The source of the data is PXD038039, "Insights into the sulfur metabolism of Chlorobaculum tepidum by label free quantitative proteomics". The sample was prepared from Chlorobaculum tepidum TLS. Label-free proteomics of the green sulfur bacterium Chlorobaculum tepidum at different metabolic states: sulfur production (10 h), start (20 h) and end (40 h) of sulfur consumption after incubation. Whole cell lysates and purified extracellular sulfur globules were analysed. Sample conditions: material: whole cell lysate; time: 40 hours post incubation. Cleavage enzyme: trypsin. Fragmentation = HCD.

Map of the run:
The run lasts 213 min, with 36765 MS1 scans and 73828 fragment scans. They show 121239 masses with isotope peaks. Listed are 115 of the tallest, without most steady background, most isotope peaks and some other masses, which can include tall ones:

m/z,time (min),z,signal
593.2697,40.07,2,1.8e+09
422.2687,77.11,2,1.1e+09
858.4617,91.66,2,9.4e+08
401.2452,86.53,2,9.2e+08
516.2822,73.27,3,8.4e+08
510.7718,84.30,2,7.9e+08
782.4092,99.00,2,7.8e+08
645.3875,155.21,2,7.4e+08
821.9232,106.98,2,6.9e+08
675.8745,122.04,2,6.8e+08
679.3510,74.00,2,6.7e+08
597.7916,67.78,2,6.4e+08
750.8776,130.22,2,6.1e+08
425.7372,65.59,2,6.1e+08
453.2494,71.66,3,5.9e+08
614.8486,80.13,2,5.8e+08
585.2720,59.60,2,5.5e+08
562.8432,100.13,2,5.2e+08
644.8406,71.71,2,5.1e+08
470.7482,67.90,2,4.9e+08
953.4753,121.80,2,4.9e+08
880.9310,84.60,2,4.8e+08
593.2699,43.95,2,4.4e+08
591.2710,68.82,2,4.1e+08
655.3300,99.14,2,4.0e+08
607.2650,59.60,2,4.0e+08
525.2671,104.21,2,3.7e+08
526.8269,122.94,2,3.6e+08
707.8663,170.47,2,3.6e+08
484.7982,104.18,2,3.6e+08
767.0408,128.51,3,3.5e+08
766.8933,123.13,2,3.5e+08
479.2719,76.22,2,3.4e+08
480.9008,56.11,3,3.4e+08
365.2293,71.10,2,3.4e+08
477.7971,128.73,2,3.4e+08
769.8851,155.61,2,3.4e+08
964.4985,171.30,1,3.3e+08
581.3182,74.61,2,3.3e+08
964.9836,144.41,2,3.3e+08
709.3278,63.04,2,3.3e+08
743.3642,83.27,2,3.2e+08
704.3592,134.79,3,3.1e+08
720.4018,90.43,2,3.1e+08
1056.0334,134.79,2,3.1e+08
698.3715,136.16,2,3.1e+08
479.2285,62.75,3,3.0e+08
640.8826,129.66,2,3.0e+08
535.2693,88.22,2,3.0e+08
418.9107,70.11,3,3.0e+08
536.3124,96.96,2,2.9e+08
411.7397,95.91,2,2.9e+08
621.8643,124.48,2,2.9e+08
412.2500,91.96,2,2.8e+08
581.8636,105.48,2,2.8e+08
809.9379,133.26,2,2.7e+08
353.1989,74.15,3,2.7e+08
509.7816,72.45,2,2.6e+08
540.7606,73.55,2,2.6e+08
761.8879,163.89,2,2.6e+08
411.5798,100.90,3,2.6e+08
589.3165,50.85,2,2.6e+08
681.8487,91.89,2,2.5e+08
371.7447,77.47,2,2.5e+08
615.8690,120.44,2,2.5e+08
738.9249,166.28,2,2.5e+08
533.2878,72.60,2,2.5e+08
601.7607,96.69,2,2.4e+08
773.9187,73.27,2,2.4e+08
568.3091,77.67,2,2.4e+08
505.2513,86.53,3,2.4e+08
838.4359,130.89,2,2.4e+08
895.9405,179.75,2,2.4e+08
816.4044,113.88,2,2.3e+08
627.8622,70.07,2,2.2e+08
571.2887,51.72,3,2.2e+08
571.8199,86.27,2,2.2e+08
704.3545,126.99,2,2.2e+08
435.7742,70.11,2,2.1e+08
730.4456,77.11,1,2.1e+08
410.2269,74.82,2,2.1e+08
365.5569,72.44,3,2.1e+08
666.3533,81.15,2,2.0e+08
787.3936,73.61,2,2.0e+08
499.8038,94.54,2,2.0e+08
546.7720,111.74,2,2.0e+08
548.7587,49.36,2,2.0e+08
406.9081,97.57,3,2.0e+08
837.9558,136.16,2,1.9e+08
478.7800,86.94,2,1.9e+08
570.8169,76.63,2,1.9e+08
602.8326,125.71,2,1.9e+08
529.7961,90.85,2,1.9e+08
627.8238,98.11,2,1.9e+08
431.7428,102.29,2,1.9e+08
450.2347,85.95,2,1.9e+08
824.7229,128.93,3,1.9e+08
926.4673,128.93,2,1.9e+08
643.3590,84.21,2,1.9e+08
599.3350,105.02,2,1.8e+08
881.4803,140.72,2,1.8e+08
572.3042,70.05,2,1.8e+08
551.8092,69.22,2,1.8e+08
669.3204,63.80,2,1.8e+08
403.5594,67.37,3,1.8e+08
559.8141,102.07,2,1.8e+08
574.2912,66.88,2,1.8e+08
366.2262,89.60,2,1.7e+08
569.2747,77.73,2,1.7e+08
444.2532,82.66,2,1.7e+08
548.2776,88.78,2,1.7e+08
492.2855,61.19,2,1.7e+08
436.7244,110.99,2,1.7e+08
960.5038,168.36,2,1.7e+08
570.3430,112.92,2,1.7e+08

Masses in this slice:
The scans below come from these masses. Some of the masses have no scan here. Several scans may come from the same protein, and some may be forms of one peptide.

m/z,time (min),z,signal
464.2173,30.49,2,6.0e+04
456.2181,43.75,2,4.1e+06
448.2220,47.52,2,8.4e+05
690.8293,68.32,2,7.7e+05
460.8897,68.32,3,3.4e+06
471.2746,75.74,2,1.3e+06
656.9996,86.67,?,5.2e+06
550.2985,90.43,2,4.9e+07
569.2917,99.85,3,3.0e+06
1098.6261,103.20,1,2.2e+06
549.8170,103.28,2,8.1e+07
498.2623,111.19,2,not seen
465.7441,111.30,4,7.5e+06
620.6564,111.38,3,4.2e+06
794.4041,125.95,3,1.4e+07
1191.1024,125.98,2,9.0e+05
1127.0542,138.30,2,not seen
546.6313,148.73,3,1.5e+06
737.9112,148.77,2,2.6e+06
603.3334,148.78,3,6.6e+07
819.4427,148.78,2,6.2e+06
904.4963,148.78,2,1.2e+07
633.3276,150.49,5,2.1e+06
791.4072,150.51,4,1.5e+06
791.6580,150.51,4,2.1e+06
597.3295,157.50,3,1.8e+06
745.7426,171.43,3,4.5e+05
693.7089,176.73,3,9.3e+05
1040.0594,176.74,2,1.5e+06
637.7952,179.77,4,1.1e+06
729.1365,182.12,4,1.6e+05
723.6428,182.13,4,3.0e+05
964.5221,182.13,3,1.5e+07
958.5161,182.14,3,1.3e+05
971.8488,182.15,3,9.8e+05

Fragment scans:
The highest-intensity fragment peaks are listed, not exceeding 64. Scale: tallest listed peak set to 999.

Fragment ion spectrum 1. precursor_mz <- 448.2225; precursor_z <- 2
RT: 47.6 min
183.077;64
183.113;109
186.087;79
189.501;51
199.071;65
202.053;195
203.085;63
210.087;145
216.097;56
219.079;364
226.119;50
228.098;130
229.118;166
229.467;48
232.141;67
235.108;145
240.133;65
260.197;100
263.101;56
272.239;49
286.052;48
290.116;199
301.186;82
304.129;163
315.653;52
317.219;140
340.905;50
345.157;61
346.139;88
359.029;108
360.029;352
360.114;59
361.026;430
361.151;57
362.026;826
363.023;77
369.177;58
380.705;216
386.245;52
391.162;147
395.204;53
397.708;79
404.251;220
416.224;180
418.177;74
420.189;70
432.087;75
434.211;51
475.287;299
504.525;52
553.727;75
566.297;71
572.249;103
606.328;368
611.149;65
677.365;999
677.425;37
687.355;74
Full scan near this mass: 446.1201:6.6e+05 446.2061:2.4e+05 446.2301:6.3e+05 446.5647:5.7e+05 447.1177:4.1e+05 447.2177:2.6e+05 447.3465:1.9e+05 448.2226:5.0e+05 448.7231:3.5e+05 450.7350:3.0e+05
Marked peaks:
ion	m/z
y(2)	260.197
y(3)	317.219
y(4)	404.251
y(5)	475.287
y(6)	606.328
y(7)	677.365
b(2)	219.079
b(3)	290.116
b(3)-CH4SO	226.119
b(7)-CH4SO	572.249
parent-CH4SO++	416.224
internal-ASG	216.097
internal-AMAS	361.151
Match: AM[Oxidation]AMASGLK
Confidence in the match: 99%
Protein: Alpha oxoglutarate ferredoxin oxidoreductase, beta subunit (CT0162, Q8KG08)

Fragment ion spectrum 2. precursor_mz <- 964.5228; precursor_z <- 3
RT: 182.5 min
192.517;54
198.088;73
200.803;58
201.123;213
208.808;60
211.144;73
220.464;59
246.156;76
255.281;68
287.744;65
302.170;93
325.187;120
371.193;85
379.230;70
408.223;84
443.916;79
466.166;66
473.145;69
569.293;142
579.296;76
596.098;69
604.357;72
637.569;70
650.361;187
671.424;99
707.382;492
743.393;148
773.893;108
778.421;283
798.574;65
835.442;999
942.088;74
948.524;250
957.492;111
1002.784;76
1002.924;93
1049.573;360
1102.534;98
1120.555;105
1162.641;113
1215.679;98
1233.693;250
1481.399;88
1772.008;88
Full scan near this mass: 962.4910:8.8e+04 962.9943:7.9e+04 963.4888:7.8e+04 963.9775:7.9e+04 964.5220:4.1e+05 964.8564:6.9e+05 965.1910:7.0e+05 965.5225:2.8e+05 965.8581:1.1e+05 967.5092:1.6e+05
Marked peaks:
ion	m/z
y(2)	246.156
y(6)	650.361
y(7)	707.382
y(8)	778.421
y(9)	835.442
y(10)	948.524
y(11)	1049.573
y(13)	1233.693
y(18)	1772.008
b(2)	201.123
b(3)	302.170
b(8)	743.393
b(10)	957.492
b(11)	1120.555
y(13)-H2O	1215.679
b(4)-H2O	371.193
b(6)-H2O	569.293
b(11)-H2O	1102.534
internal-PI	211.144
internal-PIN	325.187
Match: TVTSPTGVVDYPINTIALTLGAGGTFVAR
Confidence in the match: 99%
Protein: Alpha oxoglutarate ferredoxin oxidoreductase, beta subunit (CT0162, Q8KG08)

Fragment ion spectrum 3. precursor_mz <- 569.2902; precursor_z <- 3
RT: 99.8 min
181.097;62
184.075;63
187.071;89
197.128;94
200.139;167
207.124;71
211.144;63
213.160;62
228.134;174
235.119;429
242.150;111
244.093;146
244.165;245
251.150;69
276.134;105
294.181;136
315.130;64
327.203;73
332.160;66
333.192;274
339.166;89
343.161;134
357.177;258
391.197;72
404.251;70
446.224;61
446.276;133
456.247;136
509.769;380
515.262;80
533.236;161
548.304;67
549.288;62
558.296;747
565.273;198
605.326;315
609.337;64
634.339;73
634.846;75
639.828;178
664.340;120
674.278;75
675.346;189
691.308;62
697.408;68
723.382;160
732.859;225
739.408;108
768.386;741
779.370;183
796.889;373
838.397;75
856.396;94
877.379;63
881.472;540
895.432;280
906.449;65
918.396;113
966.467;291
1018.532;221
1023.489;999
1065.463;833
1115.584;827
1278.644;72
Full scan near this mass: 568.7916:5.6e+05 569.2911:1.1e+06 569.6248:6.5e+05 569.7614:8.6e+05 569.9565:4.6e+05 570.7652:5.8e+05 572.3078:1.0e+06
Marked peaks:
ion	m/z
y(2)	244.165
y(11)++	675.346
b(2)	187.071
b(4)	357.177
b(4)-H2O	339.166
Match: ADAVREATFQMELPK
Confidence in the match: 40%
Also possible: MSSRLRPPSERM[Oxidation]SR - 5%
The evidence is split between these peptides.
Protein: Inter-alpha-trypsin inhibitor heavy chain H4 (ITIH4, Q3T052, Bos taurus), a common contaminant, if the peptide is right

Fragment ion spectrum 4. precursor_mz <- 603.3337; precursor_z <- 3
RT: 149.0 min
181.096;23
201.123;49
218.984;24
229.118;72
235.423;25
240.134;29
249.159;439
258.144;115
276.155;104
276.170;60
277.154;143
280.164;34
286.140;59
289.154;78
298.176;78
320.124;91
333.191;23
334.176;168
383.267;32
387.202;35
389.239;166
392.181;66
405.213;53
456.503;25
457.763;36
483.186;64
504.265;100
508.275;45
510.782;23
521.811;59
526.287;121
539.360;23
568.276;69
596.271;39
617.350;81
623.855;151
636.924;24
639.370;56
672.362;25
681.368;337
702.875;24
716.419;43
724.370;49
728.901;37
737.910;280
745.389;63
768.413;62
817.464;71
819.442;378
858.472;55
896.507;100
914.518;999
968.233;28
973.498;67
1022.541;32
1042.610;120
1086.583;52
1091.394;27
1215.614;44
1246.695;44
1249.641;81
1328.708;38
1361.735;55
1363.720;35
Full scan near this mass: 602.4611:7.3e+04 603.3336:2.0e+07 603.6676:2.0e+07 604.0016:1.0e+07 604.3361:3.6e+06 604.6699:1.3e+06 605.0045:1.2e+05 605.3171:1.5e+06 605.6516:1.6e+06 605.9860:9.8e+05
Marked peaks:
ion	m/z
y(2)	276.155
y(3)	389.239
y(4)	504.265
y(5)	617.350
y(6)	716.419
y(7)	817.464
y(8)	914.518
y(8)++	457.763
y(9)	1042.610
y(9)++	521.811
y(11)	1246.695
y(11)++	623.855
y(12)	1361.735
y(12)++	681.368
y(13)++	737.910
y(14)++	819.442
b(3)	334.176
y(2)-H2O	258.144
y(8)-H2O	896.507
y(12)-H2O++	672.362
y(13)-H2O++	728.901
internal-TV	201.123
internal-LD	229.118
internal-IY-CO	249.159
internal-FK	276.170
internal-IY	277.154
internal-PTV-H2O	280.164
internal-LDG	286.140
internal-PTV	298.176
internal-DGF	320.124
internal-GFK	333.191
internal-YLD	392.181
internal-PTVID	526.287
internal-PTVIDL	639.370
Match: GIYLDGFKPTVIDLEK
Confidence in the match: 99%
Protein: Alpha oxoglutarate ferredoxin oxidoreductase, beta subunit (CT0162, Q8KG08)

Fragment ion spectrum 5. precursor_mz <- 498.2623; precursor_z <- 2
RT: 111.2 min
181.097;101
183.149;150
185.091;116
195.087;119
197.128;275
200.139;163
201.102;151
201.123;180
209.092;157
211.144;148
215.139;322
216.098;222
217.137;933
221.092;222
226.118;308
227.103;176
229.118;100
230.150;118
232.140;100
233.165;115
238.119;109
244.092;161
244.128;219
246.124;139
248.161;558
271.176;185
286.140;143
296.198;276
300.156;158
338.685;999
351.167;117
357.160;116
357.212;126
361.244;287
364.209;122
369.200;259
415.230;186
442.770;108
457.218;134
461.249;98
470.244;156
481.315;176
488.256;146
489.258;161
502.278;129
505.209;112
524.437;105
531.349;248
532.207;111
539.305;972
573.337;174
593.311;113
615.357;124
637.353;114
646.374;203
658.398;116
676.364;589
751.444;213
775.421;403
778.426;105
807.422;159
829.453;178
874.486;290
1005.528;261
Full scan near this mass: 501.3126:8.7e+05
Marked peaks:
ion	m/z
y(2)	232.140
y(3)	369.200
y(5)	539.305
y(6)	676.364
y(6)++	338.685
b(2)	221.092
b(4)	457.218
parent-H2O++	489.258
Match: YGVHGIHGR
Confidence in the match: 98%
Protein: Alpha oxoglutarate ferredoxin oxidoreductase, beta subunit (CT0162, Q8KG08)

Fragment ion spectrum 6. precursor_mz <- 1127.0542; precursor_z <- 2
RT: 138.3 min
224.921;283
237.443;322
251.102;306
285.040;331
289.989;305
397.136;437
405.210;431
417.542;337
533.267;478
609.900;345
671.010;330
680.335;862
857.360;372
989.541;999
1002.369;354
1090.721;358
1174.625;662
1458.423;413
Marked peaks:
ion	m/z
y(4)	405.210
y(6)	533.267
y(7)	680.335
y(10)	989.541
y(12)	1174.625
Match: DDTTLYLEQGQPLVFGANGSK
Confidence in the match: 90%
Protein: Alpha oxoglutarate ferredoxin oxidoreductase, beta subunit (CT0162, Q8KG08)

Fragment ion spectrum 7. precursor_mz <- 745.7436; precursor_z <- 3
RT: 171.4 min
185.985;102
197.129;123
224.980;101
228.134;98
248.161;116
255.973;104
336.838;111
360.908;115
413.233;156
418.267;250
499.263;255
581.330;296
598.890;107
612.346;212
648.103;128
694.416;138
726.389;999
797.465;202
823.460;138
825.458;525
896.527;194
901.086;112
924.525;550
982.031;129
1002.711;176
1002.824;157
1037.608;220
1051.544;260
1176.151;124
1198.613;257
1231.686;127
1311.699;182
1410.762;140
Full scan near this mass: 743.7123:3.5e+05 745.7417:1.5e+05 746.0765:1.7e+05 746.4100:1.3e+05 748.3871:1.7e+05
Marked peaks:
ion	m/z
y(2)	248.161
y(4)	418.267
y(5)	581.330
y(6)	694.416
y(7)	823.460
y(9)	1051.544
y(10)	1198.613
y(11)	1311.699
y(12)	1410.762
b(4)	499.263
b(5)	612.346
b(6)	726.389
b(7)	825.458
b(7)++	413.233
b(8)	924.525
b(9)	1037.608
a(7)	797.465
a(8)	896.527
internal-NL	228.134
Match: RNLDINVVLFNNEIYGLTK
Confidence in the match: 99%
Protein: Alpha oxoglutarate ferredoxin oxidoreductase, beta subunit (CT0162, Q8KG08)

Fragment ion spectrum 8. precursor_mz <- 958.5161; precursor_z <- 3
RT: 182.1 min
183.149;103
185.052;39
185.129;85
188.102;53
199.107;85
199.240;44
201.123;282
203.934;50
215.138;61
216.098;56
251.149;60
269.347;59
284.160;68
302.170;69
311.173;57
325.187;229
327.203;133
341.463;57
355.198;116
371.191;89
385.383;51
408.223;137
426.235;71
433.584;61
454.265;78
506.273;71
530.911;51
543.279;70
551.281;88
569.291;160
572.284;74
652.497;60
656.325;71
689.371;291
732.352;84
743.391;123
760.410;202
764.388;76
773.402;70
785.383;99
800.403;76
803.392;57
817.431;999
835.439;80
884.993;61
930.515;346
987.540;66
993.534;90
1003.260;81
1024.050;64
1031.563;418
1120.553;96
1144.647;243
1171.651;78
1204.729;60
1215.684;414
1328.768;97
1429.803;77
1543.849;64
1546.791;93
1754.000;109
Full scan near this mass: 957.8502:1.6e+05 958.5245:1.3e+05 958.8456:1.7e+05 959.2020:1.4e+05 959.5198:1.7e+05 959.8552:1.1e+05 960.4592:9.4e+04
Against scan 2, the neutral mass is about 18.02 Da lighter. The peaks in common include scan 2's b(2), b(3), b(8) and b(11). Shifted by that mass: that scan's y(7) to 689.371, y(8) to 760.410, y(9) to 817.431, y(10) to 930.515, y(11) to 1031.563.
Marked peaks:
ion	m/z
y(7)	689.371
y(8)	760.410
y(9)	817.431
y(10)	930.515
y(11)	1031.563
y(12)	1144.647
y(13)	1215.684
y(14)	1328.768
y(15)	1429.803
y(16)	1543.849
y(18)	1754.000
b(2)	201.123
b(3)	302.170
b(8)	743.391
b(11)	1120.553
y(9)-NH3	800.403
b(3)-H2O	284.160
b(4)-H2O	371.191
b(6)-H2O	569.291
internal-IA	185.129
internal-NT-CO	188.102
internal-PT	199.107
internal-TI	215.138
internal-NT	216.098
internal-PIN	325.187
internal-PTGV	355.198
internal-PINT	426.235
internal-PTGVV	454.265
Match: TVTSPTGVVDYPINTIALTLGAGGT[Dehydrated]FVAR
Confidence in the match: 80%
Protein: Alpha oxoglutarate ferredoxin oxidoreductase, beta subunit (CT0162, Q8KG08), if the peptide is right

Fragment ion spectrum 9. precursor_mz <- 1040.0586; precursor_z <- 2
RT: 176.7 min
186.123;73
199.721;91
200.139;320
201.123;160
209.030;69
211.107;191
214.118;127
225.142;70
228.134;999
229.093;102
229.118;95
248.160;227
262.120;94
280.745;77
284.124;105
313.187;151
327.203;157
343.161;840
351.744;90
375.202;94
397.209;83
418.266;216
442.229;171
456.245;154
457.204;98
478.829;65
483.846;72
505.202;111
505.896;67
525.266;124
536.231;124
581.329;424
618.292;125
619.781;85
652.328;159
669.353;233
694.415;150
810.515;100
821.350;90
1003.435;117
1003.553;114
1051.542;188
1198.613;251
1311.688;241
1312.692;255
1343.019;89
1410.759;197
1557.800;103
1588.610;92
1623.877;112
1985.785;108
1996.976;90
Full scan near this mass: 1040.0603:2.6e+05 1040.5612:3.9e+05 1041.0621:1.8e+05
Compared with scan 7, this peptide measures about 156.11 Da lighter. Shared peaks include that scan's y(2), y(4), y(5), y(6), y(9), y(10), y(11) and y(12). Shifted by that mass: that scan's b(4) to 343.161 (b(3) here), b(5) to 456.245 (b(4) here), b(7) to 669.353 (b(6) here).
Marked peaks:
ion	m/z
y(2)	248.160
y(4)	418.266
y(5)	581.329
y(6)	694.415
y(9)	1051.542
y(10)	1198.613
y(11)	1311.688
y(12)	1410.759
y(14)	1623.877
b(2)	228.134
b(3)	343.161
b(4)	456.245
b(6)	669.353
b(2)-NH3	211.107
b(6)-NH3	652.328
a(2)	200.139
internal-NV-CO	186.123
internal-LD-CO	201.123
internal-NV	214.118
internal-NN	229.093
internal-LD	229.118
internal-FN	262.120
internal-NVV	313.187
internal-INV	327.203
internal-LFN	375.202
internal-DINV	442.229
internal-FNNE	505.202
y(11) iso1	1312.692
Match: NLDINVVLFNNEIYGLTK
Confidence in the match: 99%
Protein: Alpha oxoglutarate ferredoxin oxidoreductase, beta subunit (CT0162, Q8KG08)

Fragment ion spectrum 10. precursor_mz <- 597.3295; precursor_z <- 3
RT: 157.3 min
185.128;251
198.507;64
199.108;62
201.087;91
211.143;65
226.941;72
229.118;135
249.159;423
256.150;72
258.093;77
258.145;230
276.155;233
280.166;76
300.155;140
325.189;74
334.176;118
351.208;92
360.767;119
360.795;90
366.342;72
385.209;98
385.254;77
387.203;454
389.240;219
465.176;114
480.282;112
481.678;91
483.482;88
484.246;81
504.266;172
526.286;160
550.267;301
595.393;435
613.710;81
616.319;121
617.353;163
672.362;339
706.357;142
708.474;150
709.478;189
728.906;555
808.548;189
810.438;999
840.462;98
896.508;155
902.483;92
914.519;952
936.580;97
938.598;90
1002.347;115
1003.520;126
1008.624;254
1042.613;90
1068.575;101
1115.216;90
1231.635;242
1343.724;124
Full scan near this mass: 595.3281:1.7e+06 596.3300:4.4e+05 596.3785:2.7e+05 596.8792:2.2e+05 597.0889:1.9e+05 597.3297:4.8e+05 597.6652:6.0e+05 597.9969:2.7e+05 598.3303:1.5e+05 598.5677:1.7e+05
Against scan 4, this peptide measures about 18.01 Da lighter. Shared peaks include scan 4's b(3), y(2), y(3), y(4), y(5), y(8) and y(9). Shifted by that mass, divided by the ion's charge: scan 4's y(12) to 1343.724, y(12)++ to 672.362, y(13)++ to 728.906, y(14)++ to 810.438.
Marked peaks:
ion	m/z
y(2)	276.155
y(3)	389.240
y(4)	504.266
y(5)	617.353
y(8)	914.519
y(9)	1042.613
y(12)	1343.724
y(12)++	672.362
y(13)++	728.906
y(14)++	810.438
b(3)	334.176
y(2)-H2O	258.145
y(8)-H2O	896.508
internal-PT	199.108
internal-ID	229.118
internal-PTVID	526.286
Match: GIYLD[Dehydrated]GFKPTVIDLEK
Confidence in the match: 85%
Protein: Alpha oxoglutarate ferredoxin oxidoreductase, beta subunit (CT0162, Q8KG08)

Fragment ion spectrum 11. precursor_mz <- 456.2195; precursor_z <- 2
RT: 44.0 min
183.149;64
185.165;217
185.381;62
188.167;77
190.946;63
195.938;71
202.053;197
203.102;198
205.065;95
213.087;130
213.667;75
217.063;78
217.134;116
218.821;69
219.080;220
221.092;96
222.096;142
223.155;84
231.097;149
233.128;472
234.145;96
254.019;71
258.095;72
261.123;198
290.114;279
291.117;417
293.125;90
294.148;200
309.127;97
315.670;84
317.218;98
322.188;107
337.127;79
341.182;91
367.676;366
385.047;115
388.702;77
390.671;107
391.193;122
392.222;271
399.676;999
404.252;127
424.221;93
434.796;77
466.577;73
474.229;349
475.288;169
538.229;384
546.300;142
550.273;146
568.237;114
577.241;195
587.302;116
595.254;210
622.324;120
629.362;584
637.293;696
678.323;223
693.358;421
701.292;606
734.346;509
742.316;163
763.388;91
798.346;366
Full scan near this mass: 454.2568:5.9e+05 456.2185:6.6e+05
Compared with scan 1, the neutral mass is about 15.99 Da heavier. The peaks in common include that scan's b(2), b(3), y(3), y(4) and y(5). Shifted by that mass: scan 1's y(6) to 622.324, y(7) to 693.358.
Marked peaks:
ion	m/z
y(3)	317.218
y(4)	404.252
y(5)	475.288
y(6)	622.324
y(7)	693.358
b(2)	219.080
b(3)	290.114
y(7)-CH4SO	629.362
parent-CH4SO++	424.221
Match: AM[Oxidation]AM[Oxidation]ASGLK
Confidence in the match: 90%
Protein: Alpha oxoglutarate ferredoxin oxidoreductase, beta subunit (CT0162, Q8KG08)

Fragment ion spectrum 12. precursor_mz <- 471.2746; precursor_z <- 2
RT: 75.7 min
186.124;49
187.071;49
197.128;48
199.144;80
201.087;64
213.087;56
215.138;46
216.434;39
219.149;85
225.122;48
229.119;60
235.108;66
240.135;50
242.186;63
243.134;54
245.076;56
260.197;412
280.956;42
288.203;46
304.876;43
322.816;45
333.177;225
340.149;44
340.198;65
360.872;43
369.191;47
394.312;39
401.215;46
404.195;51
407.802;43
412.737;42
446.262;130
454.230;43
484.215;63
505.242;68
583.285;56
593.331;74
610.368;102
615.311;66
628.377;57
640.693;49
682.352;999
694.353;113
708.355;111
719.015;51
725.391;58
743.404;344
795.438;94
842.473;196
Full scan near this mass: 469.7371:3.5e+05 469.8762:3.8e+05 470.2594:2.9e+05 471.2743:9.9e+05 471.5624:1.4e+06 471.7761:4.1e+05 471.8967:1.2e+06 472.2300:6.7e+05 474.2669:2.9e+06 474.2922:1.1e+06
Marked peaks:
ion	m/z
y(2)	260.197
b(2)	213.087
b(3)	369.191
b(6)	682.352
b(7)	795.438
y(2)-H2O	242.186
Match: [Gln->pyro-Glu]-QTREALIK
Confidence in the match: 90%
Protein: Inter-alpha-trypsin inhibitor heavy chain H4 (ITIH4, Q3T052, Bos taurus), a common contaminant
Likely co-fragmented peptide: M[Oxidation]KQTAEDFLGEK (3+, m/z 471.56): y(3) 333.177, b(3) 404.195, y(4) 446.262, b(4) 505.242, y(5) 593.331, y(6) 708.355

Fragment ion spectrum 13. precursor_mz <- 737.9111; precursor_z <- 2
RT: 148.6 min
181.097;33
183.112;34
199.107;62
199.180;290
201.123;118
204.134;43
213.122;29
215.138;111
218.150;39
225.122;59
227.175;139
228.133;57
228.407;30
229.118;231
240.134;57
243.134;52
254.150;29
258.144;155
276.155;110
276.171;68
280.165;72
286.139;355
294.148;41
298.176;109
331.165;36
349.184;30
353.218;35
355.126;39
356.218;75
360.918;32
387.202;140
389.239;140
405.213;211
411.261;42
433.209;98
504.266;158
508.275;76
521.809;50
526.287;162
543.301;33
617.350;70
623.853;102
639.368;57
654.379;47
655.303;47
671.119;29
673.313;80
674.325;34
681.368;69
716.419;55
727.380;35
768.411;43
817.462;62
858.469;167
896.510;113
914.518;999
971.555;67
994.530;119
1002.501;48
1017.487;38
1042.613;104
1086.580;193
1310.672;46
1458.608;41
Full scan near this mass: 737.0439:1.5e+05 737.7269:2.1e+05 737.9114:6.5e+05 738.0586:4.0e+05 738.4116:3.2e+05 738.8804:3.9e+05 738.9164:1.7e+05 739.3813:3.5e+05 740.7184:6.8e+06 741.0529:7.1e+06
Relative to scan 4, the neutral mass is about 333.17 Da lighter. The two peak together, so the shorter may have broken off the longer in the ion source. Shared peaks include scan 4's y(5), y(6), y(7), y(8), y(9), y(9)++, y(11)++ and y(12)++.
Marked peaks:
ion	m/z
y(2)	276.155
y(3)	389.239
y(4)	504.266
y(5)	617.350
y(6)	716.419
y(7)	817.462
y(8)	914.518
y(9)	1042.613
y(9)++	521.809
y(11)++	623.853
y(12)++	681.368
b(2)	229.118
b(3)	286.139
b(4)	433.209
b(8)	858.469
b(9)	971.555
b(10)	1086.580
y(8)-H2O	896.510
a(2)	201.123
a(3)	258.144
a(4)	405.213
internal-PT-H2O	181.097
internal-PT	199.107
internal-LE-CO	215.138
internal-LE-H2O	225.122
internal-LE	243.134
internal-FK	276.171
internal-PTV-H2O	280.165
internal-PTV	298.176
internal-PTVI	411.261
internal-PTVID	526.287
internal-PTVIDL	639.368
Match: LDGFKPTVIDLEK
Confidence in the match: 99%
Protein: Alpha oxoglutarate ferredoxin oxidoreductase, beta subunit (CT0162, Q8KG08)

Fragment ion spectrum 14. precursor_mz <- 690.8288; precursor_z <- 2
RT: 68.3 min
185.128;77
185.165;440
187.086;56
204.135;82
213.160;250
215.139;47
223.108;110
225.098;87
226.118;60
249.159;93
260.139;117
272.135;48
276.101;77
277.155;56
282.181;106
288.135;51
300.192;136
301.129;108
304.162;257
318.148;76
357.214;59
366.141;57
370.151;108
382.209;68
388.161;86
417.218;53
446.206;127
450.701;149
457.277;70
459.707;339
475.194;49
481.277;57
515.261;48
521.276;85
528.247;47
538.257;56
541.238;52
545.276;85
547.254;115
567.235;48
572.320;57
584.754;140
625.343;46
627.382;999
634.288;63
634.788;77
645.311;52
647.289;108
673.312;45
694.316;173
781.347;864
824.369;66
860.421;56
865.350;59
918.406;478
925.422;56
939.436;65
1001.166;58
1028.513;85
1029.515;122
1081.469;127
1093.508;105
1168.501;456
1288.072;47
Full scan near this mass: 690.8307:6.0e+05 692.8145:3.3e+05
Marked peaks:
ion	m/z
y(2)	304.162
y(5)	694.316
y(6)	781.347
y(7)	918.406
y(7)++	459.707
y(8)	1081.469
y(8)++	541.238
y(9)	1168.501
y(9)++	584.754
y(10)++	634.288
b(2)	213.160
b(3)	300.192
y(7)-H2O++	450.701
b(3)-H2O	282.181
a(2)	185.165
internal-HS	225.098
internal-YH	301.129
internal-SYH-H2O	370.151
internal-SYH	388.161
internal-SYHS	475.194
y(10)++ iso1	634.788
Match: LVSYHSFNEER
Confidence in the match: 99%
Protein: Ribosomal RNA small subunit methyltransferase I (rsmI, Q8KBY6)

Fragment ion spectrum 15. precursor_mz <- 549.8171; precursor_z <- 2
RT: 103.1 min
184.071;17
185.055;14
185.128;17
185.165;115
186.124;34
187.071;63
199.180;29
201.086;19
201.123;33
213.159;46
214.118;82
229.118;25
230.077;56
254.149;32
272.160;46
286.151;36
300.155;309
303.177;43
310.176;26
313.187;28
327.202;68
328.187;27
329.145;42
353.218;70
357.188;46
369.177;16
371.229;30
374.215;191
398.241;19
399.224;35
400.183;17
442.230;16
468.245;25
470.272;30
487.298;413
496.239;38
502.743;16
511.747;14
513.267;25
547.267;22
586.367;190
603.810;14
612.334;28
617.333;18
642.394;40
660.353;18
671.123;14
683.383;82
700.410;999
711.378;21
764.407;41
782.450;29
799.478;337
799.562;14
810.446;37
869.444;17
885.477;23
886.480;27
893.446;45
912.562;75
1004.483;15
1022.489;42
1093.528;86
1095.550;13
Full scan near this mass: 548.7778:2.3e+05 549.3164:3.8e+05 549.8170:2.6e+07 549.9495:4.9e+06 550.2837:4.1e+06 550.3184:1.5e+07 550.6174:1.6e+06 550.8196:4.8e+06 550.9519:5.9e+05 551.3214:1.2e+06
Marked peaks:
ion	m/z
y(2)	303.177
y(3)	374.215
y(4)	487.298
y(5)	586.367
y(6)	700.410
y(7)	799.478
y(8)	912.562
b(2)	187.071
b(3)	300.155
b(4)	399.224
b(5)	513.267
b(6)	612.334
y(2)-NH3	286.151
y(3)-NH3	357.188
y(4)-NH3	470.272
y(6)-NH3	683.383
y(7)-NH3	782.450
b(5)-NH3	496.239
a(3)	272.160
a(4)	371.229
internal-IA	185.128
internal-LV-CO	185.165
internal-VN-CO	186.124
internal-DL-CO	201.123
internal-LV	213.159
internal-VN	214.118
internal-DL	229.118
internal-VNV	313.187
internal-LVN	327.202
internal-DLV	328.187
internal-NVIA	398.241
Match: ADLVNVIAQR
Confidence in the match: 99%
Protein: DNA-binding protein HU-alpha, putative (CT0295, Q8KFM7)
Likely co-fragmented peptide: NDVLIAEEFEQGKR (3+, m/z 549.95): b(2) 230.077, b(3) 329.145, b(4) 442.230, y(5) 617.333, y(6) 764.407, y(7) 893.446, y(8) 1022.489, y(9) 1093.528

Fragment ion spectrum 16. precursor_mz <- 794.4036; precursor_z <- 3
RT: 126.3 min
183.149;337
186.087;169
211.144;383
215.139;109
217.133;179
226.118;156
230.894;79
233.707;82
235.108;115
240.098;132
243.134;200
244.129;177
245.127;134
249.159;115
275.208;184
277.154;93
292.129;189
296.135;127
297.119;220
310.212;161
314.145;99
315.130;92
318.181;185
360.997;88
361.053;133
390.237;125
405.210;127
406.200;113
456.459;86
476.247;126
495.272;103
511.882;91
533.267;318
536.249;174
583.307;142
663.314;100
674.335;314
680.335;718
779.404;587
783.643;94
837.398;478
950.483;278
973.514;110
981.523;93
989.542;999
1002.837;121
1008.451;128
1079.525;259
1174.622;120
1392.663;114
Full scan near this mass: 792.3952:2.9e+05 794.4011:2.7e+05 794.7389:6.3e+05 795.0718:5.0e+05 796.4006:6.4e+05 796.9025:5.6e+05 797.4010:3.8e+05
Compared with scan 6, this peptide measures about 128.10 Da heavier. The peaks in common include that scan's y(4), y(6), y(7), y(10) and y(12).
Marked peaks:
ion	m/z
y(4)	405.210
y(5)	476.247
y(6)	533.267
y(7)	680.335
y(8)	779.404
y(10)	989.542
y(10)++	495.272
y(12)	1174.622
b(2)	244.129
b(6)	674.335
b(7)	837.398
b(8)	950.483
b(9)	1079.525
b(12)	1392.663
y(7)-NH3	663.314
b(2)-H2O	226.118
internal-PL-CO	183.149
internal-QG	186.087
internal-PL	211.144
internal-TL	215.139
internal-LE	243.134
internal-LY-CO	249.159
internal-LY	277.154
internal-EQG-H2O	297.119
internal-PLV	310.212
internal-QGQ	314.145
internal-EQG	315.130
internal-LYL	390.237
internal-YLE	406.200
Match: KDDTTLYLEQGQPLVFGANGSK
Confidence in the match: 99%
Protein: Alpha oxoglutarate ferredoxin oxidoreductase, beta subunit (CT0162, Q8KG08)

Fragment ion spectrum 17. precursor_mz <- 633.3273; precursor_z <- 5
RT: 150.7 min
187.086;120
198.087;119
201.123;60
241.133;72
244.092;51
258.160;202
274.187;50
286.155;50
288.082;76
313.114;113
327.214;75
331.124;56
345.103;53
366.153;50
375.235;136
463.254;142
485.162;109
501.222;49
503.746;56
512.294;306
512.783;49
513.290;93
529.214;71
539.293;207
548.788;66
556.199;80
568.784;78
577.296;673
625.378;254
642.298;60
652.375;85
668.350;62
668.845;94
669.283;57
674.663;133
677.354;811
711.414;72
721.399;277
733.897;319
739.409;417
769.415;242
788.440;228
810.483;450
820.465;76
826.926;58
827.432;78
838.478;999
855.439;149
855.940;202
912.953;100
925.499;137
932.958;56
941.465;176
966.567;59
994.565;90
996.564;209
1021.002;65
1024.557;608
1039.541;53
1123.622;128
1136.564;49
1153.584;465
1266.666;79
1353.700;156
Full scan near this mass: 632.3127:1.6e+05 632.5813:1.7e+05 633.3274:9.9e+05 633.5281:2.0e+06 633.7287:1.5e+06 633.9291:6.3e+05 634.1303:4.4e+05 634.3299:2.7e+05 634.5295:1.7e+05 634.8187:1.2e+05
Marked peaks:
ion	m/z
y(2)	274.187
y(3)	375.235
y(4)	512.294
y(5)	625.378
y(6)	788.440
y(7)	925.499
y(7)++	463.254
y(8)	1039.541
y(9)++	548.788
y(10)	1153.584
y(10)++	577.296
y(11)	1266.666
y(12)	1353.700
y(12)++	677.354
y(13)++	733.897
y(14)++	769.415
y(15)++	826.926
y(16)++	855.439
y(17)++	912.953
y(18)++	941.465
b(3)	327.214
b(5)	539.293
b(6)	652.375
b(7)	739.409
b(8)	838.478
b(9)	1024.557
b(9)++	512.783
b(10)	1123.622
y(10)-NH3	1136.564
y(10)-NH3++	568.784
y(12)-H2O++	668.350
y(12)-NH3++	668.845
y(18)-NH3++	932.958
b(7)-H2O	721.399
b(8)-H2O	820.465
a(7)	711.414
a(8)	810.483
a(9)	996.564
internal-LS	201.123
internal-GDA	244.092
internal-VW-CO	258.160
internal-VW	286.155
internal-DGD	288.082
internal-GTGD	331.124
internal-GDGD	345.103
internal-GGNH	366.153
y(15)++ iso1	827.432
y(16)++ iso1	855.940
Match: VARPDLSVWVGTGDGDALSIGGNHYIHTVR
Confidence in the match: 99%
Protein: Alpha oxoglutarate ferredoxin oxidoreductase, beta subunit (CT0162, Q8KG08)

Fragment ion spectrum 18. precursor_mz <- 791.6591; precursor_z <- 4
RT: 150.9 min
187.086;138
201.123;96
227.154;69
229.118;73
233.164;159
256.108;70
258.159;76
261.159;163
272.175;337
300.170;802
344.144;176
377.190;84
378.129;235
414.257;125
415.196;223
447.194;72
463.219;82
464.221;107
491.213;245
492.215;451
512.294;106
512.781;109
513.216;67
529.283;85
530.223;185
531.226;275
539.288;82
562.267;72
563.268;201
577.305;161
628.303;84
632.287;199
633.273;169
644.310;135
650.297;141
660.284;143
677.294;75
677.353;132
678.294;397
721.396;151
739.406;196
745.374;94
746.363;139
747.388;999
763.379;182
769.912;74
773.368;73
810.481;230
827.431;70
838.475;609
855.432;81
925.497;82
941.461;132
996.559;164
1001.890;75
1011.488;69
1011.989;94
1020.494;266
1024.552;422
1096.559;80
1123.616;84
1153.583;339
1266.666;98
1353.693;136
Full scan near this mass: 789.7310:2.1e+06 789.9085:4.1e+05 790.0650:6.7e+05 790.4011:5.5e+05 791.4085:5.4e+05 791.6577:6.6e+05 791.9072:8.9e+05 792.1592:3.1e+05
Marked peaks:
ion	m/z
y(4)	512.294
y(7)	925.497
y(9)	1096.559
y(10)	1153.583
y(11)	1266.666
y(12)	1353.693
y(12)++	677.353
y(16)++	855.432
y(18)++	941.461
y(20)++	1020.494
b(5)	539.288
b(7)	739.406
b(8)	838.475
b(9)	1024.552
b(9)++	512.781
b(10)	1123.616
y(20)-H2O++	1011.488
y(20)-NH3++	1011.989
b(7)-H2O	721.396
a(8)	810.481
a(9)	996.559
Match: VARPDLSVWVGTGDGDALSIGGNHYIHTVR with an M+1 precursor
Confidence in the match: 90%
Protein: Alpha oxoglutarate ferredoxin oxidoreductase, beta subunit (CT0162, Q8KG08)

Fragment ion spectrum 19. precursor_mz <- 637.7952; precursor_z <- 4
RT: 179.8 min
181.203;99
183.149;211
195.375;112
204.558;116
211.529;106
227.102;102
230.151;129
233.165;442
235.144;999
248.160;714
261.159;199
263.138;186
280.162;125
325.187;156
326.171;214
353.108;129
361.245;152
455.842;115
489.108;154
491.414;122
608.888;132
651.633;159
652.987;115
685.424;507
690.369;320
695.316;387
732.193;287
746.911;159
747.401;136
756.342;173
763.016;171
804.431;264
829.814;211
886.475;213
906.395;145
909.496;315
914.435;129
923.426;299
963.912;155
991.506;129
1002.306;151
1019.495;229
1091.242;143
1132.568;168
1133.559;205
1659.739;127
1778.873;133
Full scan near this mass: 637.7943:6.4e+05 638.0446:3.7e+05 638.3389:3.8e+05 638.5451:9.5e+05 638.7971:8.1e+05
Marked peaks: no assignments
Match: no peptide assigned

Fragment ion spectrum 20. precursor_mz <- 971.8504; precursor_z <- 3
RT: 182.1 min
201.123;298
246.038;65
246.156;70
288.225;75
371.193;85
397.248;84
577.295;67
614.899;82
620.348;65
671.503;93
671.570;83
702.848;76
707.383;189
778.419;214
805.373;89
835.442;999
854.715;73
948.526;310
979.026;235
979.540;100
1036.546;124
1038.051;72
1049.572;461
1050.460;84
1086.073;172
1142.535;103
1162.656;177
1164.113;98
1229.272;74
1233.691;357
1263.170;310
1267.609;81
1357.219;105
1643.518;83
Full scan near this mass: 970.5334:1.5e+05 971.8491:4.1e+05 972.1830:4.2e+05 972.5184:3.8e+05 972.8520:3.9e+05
Relative to scan 2, this peptide measures about 21.98 Da heavier. Recurring here: that scan's b(2), y(2), y(7), y(8), y(9), y(10), y(11) and y(13). Moved by the same mass: that scan's b(11) to 1142.535.
Marked peaks:
ion	m/z
y(2)	246.156
y(7)	707.383
y(8)	778.419
y(9)	835.442
y(10)	948.526
y(11)	1049.572
y(12)	1162.656
y(13)	1233.691
y(20)++	1036.546
y(21)++	1086.073
y(23)++	1164.113
y(25)++	1263.170
y(27)++	1357.219
b(2)	201.123
b(11)	1142.535
b(4)-H2O	371.193
Match: TVTSPTGVVDYPINTIALTLGAGGTFVAR plus a sodium ion in place of a proton (+21.982 Da), site not determined
Confidence in the match: 90%
Protein: Alpha oxoglutarate ferredoxin oxidoreductase, beta subunit (CT0162, Q8KG08)

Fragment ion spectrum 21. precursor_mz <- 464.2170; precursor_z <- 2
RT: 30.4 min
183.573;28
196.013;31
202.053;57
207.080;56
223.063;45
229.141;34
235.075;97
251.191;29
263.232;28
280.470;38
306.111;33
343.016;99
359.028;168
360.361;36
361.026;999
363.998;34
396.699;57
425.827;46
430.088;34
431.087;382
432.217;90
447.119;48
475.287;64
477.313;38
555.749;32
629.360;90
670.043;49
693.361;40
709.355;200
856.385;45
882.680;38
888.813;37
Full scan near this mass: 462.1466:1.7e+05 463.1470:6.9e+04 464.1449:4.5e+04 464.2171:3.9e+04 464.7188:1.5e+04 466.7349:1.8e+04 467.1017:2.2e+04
Marked peaks:
ion	m/z
y(5)	475.287
y(7)	693.361
y(8)	856.385
b(2)	235.075
b(3)	306.111
y(5)-H2O++	229.141
y(7)-CH4SO	629.360
a(2)	207.080
parent-CH4SO++	432.217
Match: AM[Dioxidation]AM[Oxidation]ASGLK
Confidence in the match: 40%
Protein: Alpha oxoglutarate ferredoxin oxidoreductase, beta subunit (CT0162, Q8KG08), if the peptide is right

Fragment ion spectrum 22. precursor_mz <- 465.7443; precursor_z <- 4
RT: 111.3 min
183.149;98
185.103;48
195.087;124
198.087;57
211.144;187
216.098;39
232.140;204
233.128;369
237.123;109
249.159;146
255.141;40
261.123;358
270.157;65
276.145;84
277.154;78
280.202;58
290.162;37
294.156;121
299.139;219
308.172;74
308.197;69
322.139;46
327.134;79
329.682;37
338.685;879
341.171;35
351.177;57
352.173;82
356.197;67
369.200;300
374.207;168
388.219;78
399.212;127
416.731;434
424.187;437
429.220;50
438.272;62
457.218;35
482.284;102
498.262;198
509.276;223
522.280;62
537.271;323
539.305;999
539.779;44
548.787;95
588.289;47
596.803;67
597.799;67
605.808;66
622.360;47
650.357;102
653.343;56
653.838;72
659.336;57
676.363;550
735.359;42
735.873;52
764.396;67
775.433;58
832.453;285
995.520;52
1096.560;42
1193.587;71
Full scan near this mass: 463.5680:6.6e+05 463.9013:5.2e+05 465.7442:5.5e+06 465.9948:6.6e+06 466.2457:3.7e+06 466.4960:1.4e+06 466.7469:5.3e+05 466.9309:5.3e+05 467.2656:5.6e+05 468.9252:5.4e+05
Compared with scan 5, the neutral mass is about 864.44 Da heavier. Shared peaks include that scan's y(2), y(3), y(5), y(6) and y(6)++.
Marked peaks:
ion	m/z
y(2)	232.140
y(3)	369.200
y(3)++	185.103
y(4)	482.284
y(5)	539.305
y(5)++	270.157
y(6)	676.363
y(6)++	338.685
y(7)	775.433
y(7)++	388.219
y(8)	832.453
y(8)++	416.731
y(9)	995.520
y(9)++	498.262
y(10)	1096.560
y(10)++	548.787
y(11)++	605.808
b(2)	211.144
b(3)	374.207
b(4)	537.271
b(5)	650.357
b(6)	764.396
y(3)-NH3	352.173
y(5)-NH3	522.280
y(6)-NH3	659.336
y(10)-H2O++	539.779
y(11)-NH3	1193.587
y(11)-H2O++	596.803
y(12)-H2O++	653.343
y(12)-NH3++	653.838
b(3)-H2O	356.197
a(2)	183.149
a(4)	509.276
a(5)	622.360
internal-HG	195.087
internal-NT-H2O	198.087
internal-NT	216.098
internal-PY-CO	233.128
internal-YI-CO	249.159
internal-PY	261.123
internal-YI	277.154
internal-GVH	294.156
internal-YY-CO	299.139
internal-HGI	308.172
internal-TYG	322.139
internal-YY	327.134
internal-GVHG	351.177
internal-PYY	424.187
internal-YGVH	457.218
Match: LPYYINTYGVHGIHGR
Confidence in the match: 99%
Protein: Alpha oxoglutarate ferredoxin oxidoreductase, beta subunit (CT0162, Q8KG08)

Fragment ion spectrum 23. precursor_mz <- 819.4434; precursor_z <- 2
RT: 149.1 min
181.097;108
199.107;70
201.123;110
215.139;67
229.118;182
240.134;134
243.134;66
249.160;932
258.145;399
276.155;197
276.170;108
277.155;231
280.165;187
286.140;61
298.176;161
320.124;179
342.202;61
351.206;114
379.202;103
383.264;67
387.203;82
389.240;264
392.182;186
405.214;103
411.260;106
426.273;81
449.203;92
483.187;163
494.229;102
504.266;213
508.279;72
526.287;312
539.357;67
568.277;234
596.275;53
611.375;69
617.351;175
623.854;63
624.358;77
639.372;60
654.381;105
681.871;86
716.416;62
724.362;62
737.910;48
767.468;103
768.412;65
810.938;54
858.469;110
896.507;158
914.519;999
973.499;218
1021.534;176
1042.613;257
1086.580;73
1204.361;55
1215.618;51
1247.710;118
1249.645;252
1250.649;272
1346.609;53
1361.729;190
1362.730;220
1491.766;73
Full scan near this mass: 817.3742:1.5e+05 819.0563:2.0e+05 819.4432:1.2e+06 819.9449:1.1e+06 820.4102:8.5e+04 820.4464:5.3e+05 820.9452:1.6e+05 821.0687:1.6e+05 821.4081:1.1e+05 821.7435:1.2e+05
Compared with scan 13, the neutral mass is about 163.06 Da heavier. The two peak together, so the shorter may have broken off the longer in the ion source. Recurring here: that scan's y(2), y(3), y(4), y(5), y(6), y(8), y(9) and y(11)++. Shifted by that mass: that scan's b(2) to 392.182 (b(3) here), b(3) to 449.203 (b(4) here), b(4) to 596.275 (b(5) here), b(8) to 1021.534 (b(9) here), b(10) to 1249.645 (b(11) here).
Marked peaks:
ion	m/z
y(2)	276.155
y(3)	389.240
y(4)	504.266
y(5)	617.351
y(6)	716.416
y(8)	914.519
y(9)	1042.613
y(11)++	623.854
y(12)	1361.729
y(13)++	737.910
b(2)	277.155
b(3)	392.182
b(4)	449.203
b(5)	596.275
b(6)	724.362
b(9)	1021.534
b(11)	1249.645
b(12)	1362.730
b(12)++	681.871
b(13)	1491.766
y(2)-H2O	258.145
y(8)-H2O	896.507
a(2)	249.160
a(5)	568.277
internal-PT-H2O	181.097
internal-PT	199.107
internal-TV	201.123
internal-LE-CO	215.139
internal-LD	229.118
internal-LE	243.134
internal-FK	276.170
internal-PTV-H2O	280.165
internal-LDG	286.140
internal-PTV	298.176
internal-DGF	320.124
internal-IDL	342.202
internal-PTVI	411.260
internal-KPTV	426.273
internal-PTVID	526.287
internal-PTVIDL	639.372
y(11)++ iso1	624.358
b(11) iso1	1250.649
Match: YLDGFKPTVIDLEK
Confidence in the match: 99%
Protein: Alpha oxoglutarate ferredoxin oxidoreductase, beta subunit (CT0162, Q8KG08)

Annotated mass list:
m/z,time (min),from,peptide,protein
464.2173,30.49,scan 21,AM[Dioxidation]AM[Oxidation]ASGLK (only a guess),"Alpha oxoglutarate ferredoxin oxidoreductase, beta subunit (Q8KG08), if the peptide is right"
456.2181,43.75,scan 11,AM[Oxidation]AM[Oxidation]ASGLK,"Alpha oxoglutarate ferredoxin oxidoreductase, beta subunit (Q8KG08)"
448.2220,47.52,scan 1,AM[Oxidation]AMASGLK,"Alpha oxoglutarate ferredoxin oxidoreductase, beta subunit (Q8KG08)"
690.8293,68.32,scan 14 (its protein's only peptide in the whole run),LVSYHSFNEER,rsmI (rests on one peptide)
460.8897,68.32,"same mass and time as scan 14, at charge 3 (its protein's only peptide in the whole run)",LVSYHSFNEER,rsmI (rests on one peptide)
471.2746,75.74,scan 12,[Gln->pyro-Glu]-QTREALIK,"ITIH4 of Bos taurus, a contaminant"
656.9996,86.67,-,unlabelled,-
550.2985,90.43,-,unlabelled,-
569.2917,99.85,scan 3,ADAVREATFQMELPK (only a guess),"ITIH4 of Bos taurus, a contaminant, if the peptide is right"
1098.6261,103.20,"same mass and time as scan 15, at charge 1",ADLVNVIAQR,"DNA-binding protein HU-alpha, putative (Q8KFM7)"
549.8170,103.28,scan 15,ADLVNVIAQR,"DNA-binding protein HU-alpha, putative (Q8KFM7)"
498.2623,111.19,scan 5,YGVHGIHGR,"Alpha oxoglutarate ferredoxin oxidoreductase, beta subunit (Q8KG08)"
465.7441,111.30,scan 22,LPYYINTYGVHGIHGR,"Alpha oxoglutarate ferredoxin oxidoreductase, beta subunit (Q8KG08)"
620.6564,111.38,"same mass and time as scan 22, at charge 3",LPYYINTYGVHGIHGR,"Alpha oxoglutarate ferredoxin oxidoreductase, beta subunit (Q8KG08)"
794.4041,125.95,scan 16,KDDTTLYLEQGQPLVFGANGSK,"Alpha oxoglutarate ferredoxin oxidoreductase, beta subunit (Q8KG08)"
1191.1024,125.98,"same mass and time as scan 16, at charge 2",KDDTTLYLEQGQPLVFGANGSK,"Alpha oxoglutarate ferredoxin oxidoreductase, beta subunit (Q8KG08)"
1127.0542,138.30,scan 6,DDTTLYLEQGQPLVFGANGSK,"Alpha oxoglutarate ferredoxin oxidoreductase, beta subunit (Q8KG08)"
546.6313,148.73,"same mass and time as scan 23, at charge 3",YLDGFKPTVIDLEK,"Alpha oxoglutarate ferredoxin oxidoreductase, beta subunit (Q8KG08)"
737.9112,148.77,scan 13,LDGFKPTVIDLEK,"Alpha oxoglutarate ferredoxin oxidoreductase, beta subunit (Q8KG08)"
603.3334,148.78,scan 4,GIYLDGFKPTVIDLEK,"Alpha oxoglutarate ferredoxin oxidoreductase, beta subunit (Q8KG08)"
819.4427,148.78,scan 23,YLDGFKPTVIDLEK,"Alpha oxoglutarate ferredoxin oxidoreductase, beta subunit (Q8KG08)"
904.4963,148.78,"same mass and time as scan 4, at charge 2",GIYLDGFKPTVIDLEK,"Alpha oxoglutarate ferredoxin oxidoreductase, beta subunit (Q8KG08)"
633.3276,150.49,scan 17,VARPDLSVWVGTGDGDALSIGGNHYIHTVR,"Alpha oxoglutarate ferredoxin oxidoreductase, beta subunit (Q8KG08)"
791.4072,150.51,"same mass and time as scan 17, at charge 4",VARPDLSVWVGTGDGDALSIGGNHYIHTVR,"Alpha oxoglutarate ferredoxin oxidoreductase, beta subunit (Q8KG08)"
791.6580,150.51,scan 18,VARPDLSVWVGTGDGDALSIGGNHYIHTVR with an M+1 precursor,"Alpha oxoglutarate ferredoxin oxidoreductase, beta subunit (Q8KG08)"
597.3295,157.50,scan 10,GIYLD[Dehydrated]GFKPTVIDLEK,"Alpha oxoglutarate ferredoxin oxidoreductase, beta subunit (Q8KG08)"
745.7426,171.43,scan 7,RNLDINVVLFNNEIYGLTK,"Alpha oxoglutarate ferredoxin oxidoreductase, beta subunit (Q8KG08)"
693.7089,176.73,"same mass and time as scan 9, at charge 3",NLDINVVLFNNEIYGLTK,"Alpha oxoglutarate ferredoxin oxidoreductase, beta subunit (Q8KG08)"
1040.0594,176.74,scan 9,NLDINVVLFNNEIYGLTK,"Alpha oxoglutarate ferredoxin oxidoreductase, beta subunit (Q8KG08)"
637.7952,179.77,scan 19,unlabelled,-
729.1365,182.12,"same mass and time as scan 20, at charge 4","TVTSPTGVVDYPINTIALTLGAGGTFVAR and a sodium ion in place of a proton (+21.982 Da), position not fixed by the fragments","Alpha oxoglutarate ferredoxin oxidoreductase, beta subunit (Q8KG08)"
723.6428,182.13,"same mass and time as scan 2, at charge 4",TVTSPTGVVDYPINTIALTLGAGGTFVAR,"Alpha oxoglutarate ferredoxin oxidoreductase, beta subunit (Q8KG08)"
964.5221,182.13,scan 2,TVTSPTGVVDYPINTIALTLGAGGTFVAR,"Alpha oxoglutarate ferredoxin oxidoreductase, beta subunit (Q8KG08)"
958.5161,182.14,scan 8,TVTSPTGVVDYPINTIALTLGAGGT[Dehydrated]FVAR (uncertain),"Alpha oxoglutarate ferredoxin oxidoreductase, beta subunit (Q8KG08), if the peptide is right"
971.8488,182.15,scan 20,"TVTSPTGVVDYPINTIALTLGAGGTFVAR and a sodium ion in place of a proton (+21.982 Da), position not fixed by the fragments","Alpha oxoglutarate ferredoxin oxidoreductase, beta subunit (Q8KG08)"

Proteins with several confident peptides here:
- Scans 1, 2, 4, 5, 6, 7, 9, 10, 11, 13, 16, 17, 18, 20, 22 and 23: 12 peptides of Alpha oxoglutarate ferredoxin oxidoreductase, beta subunit (CT0162, Q8KG08). These scans cover residues 60-133, 146-174 and 222-259 of its 342 residues. Scans 8 and 21 may belong here too.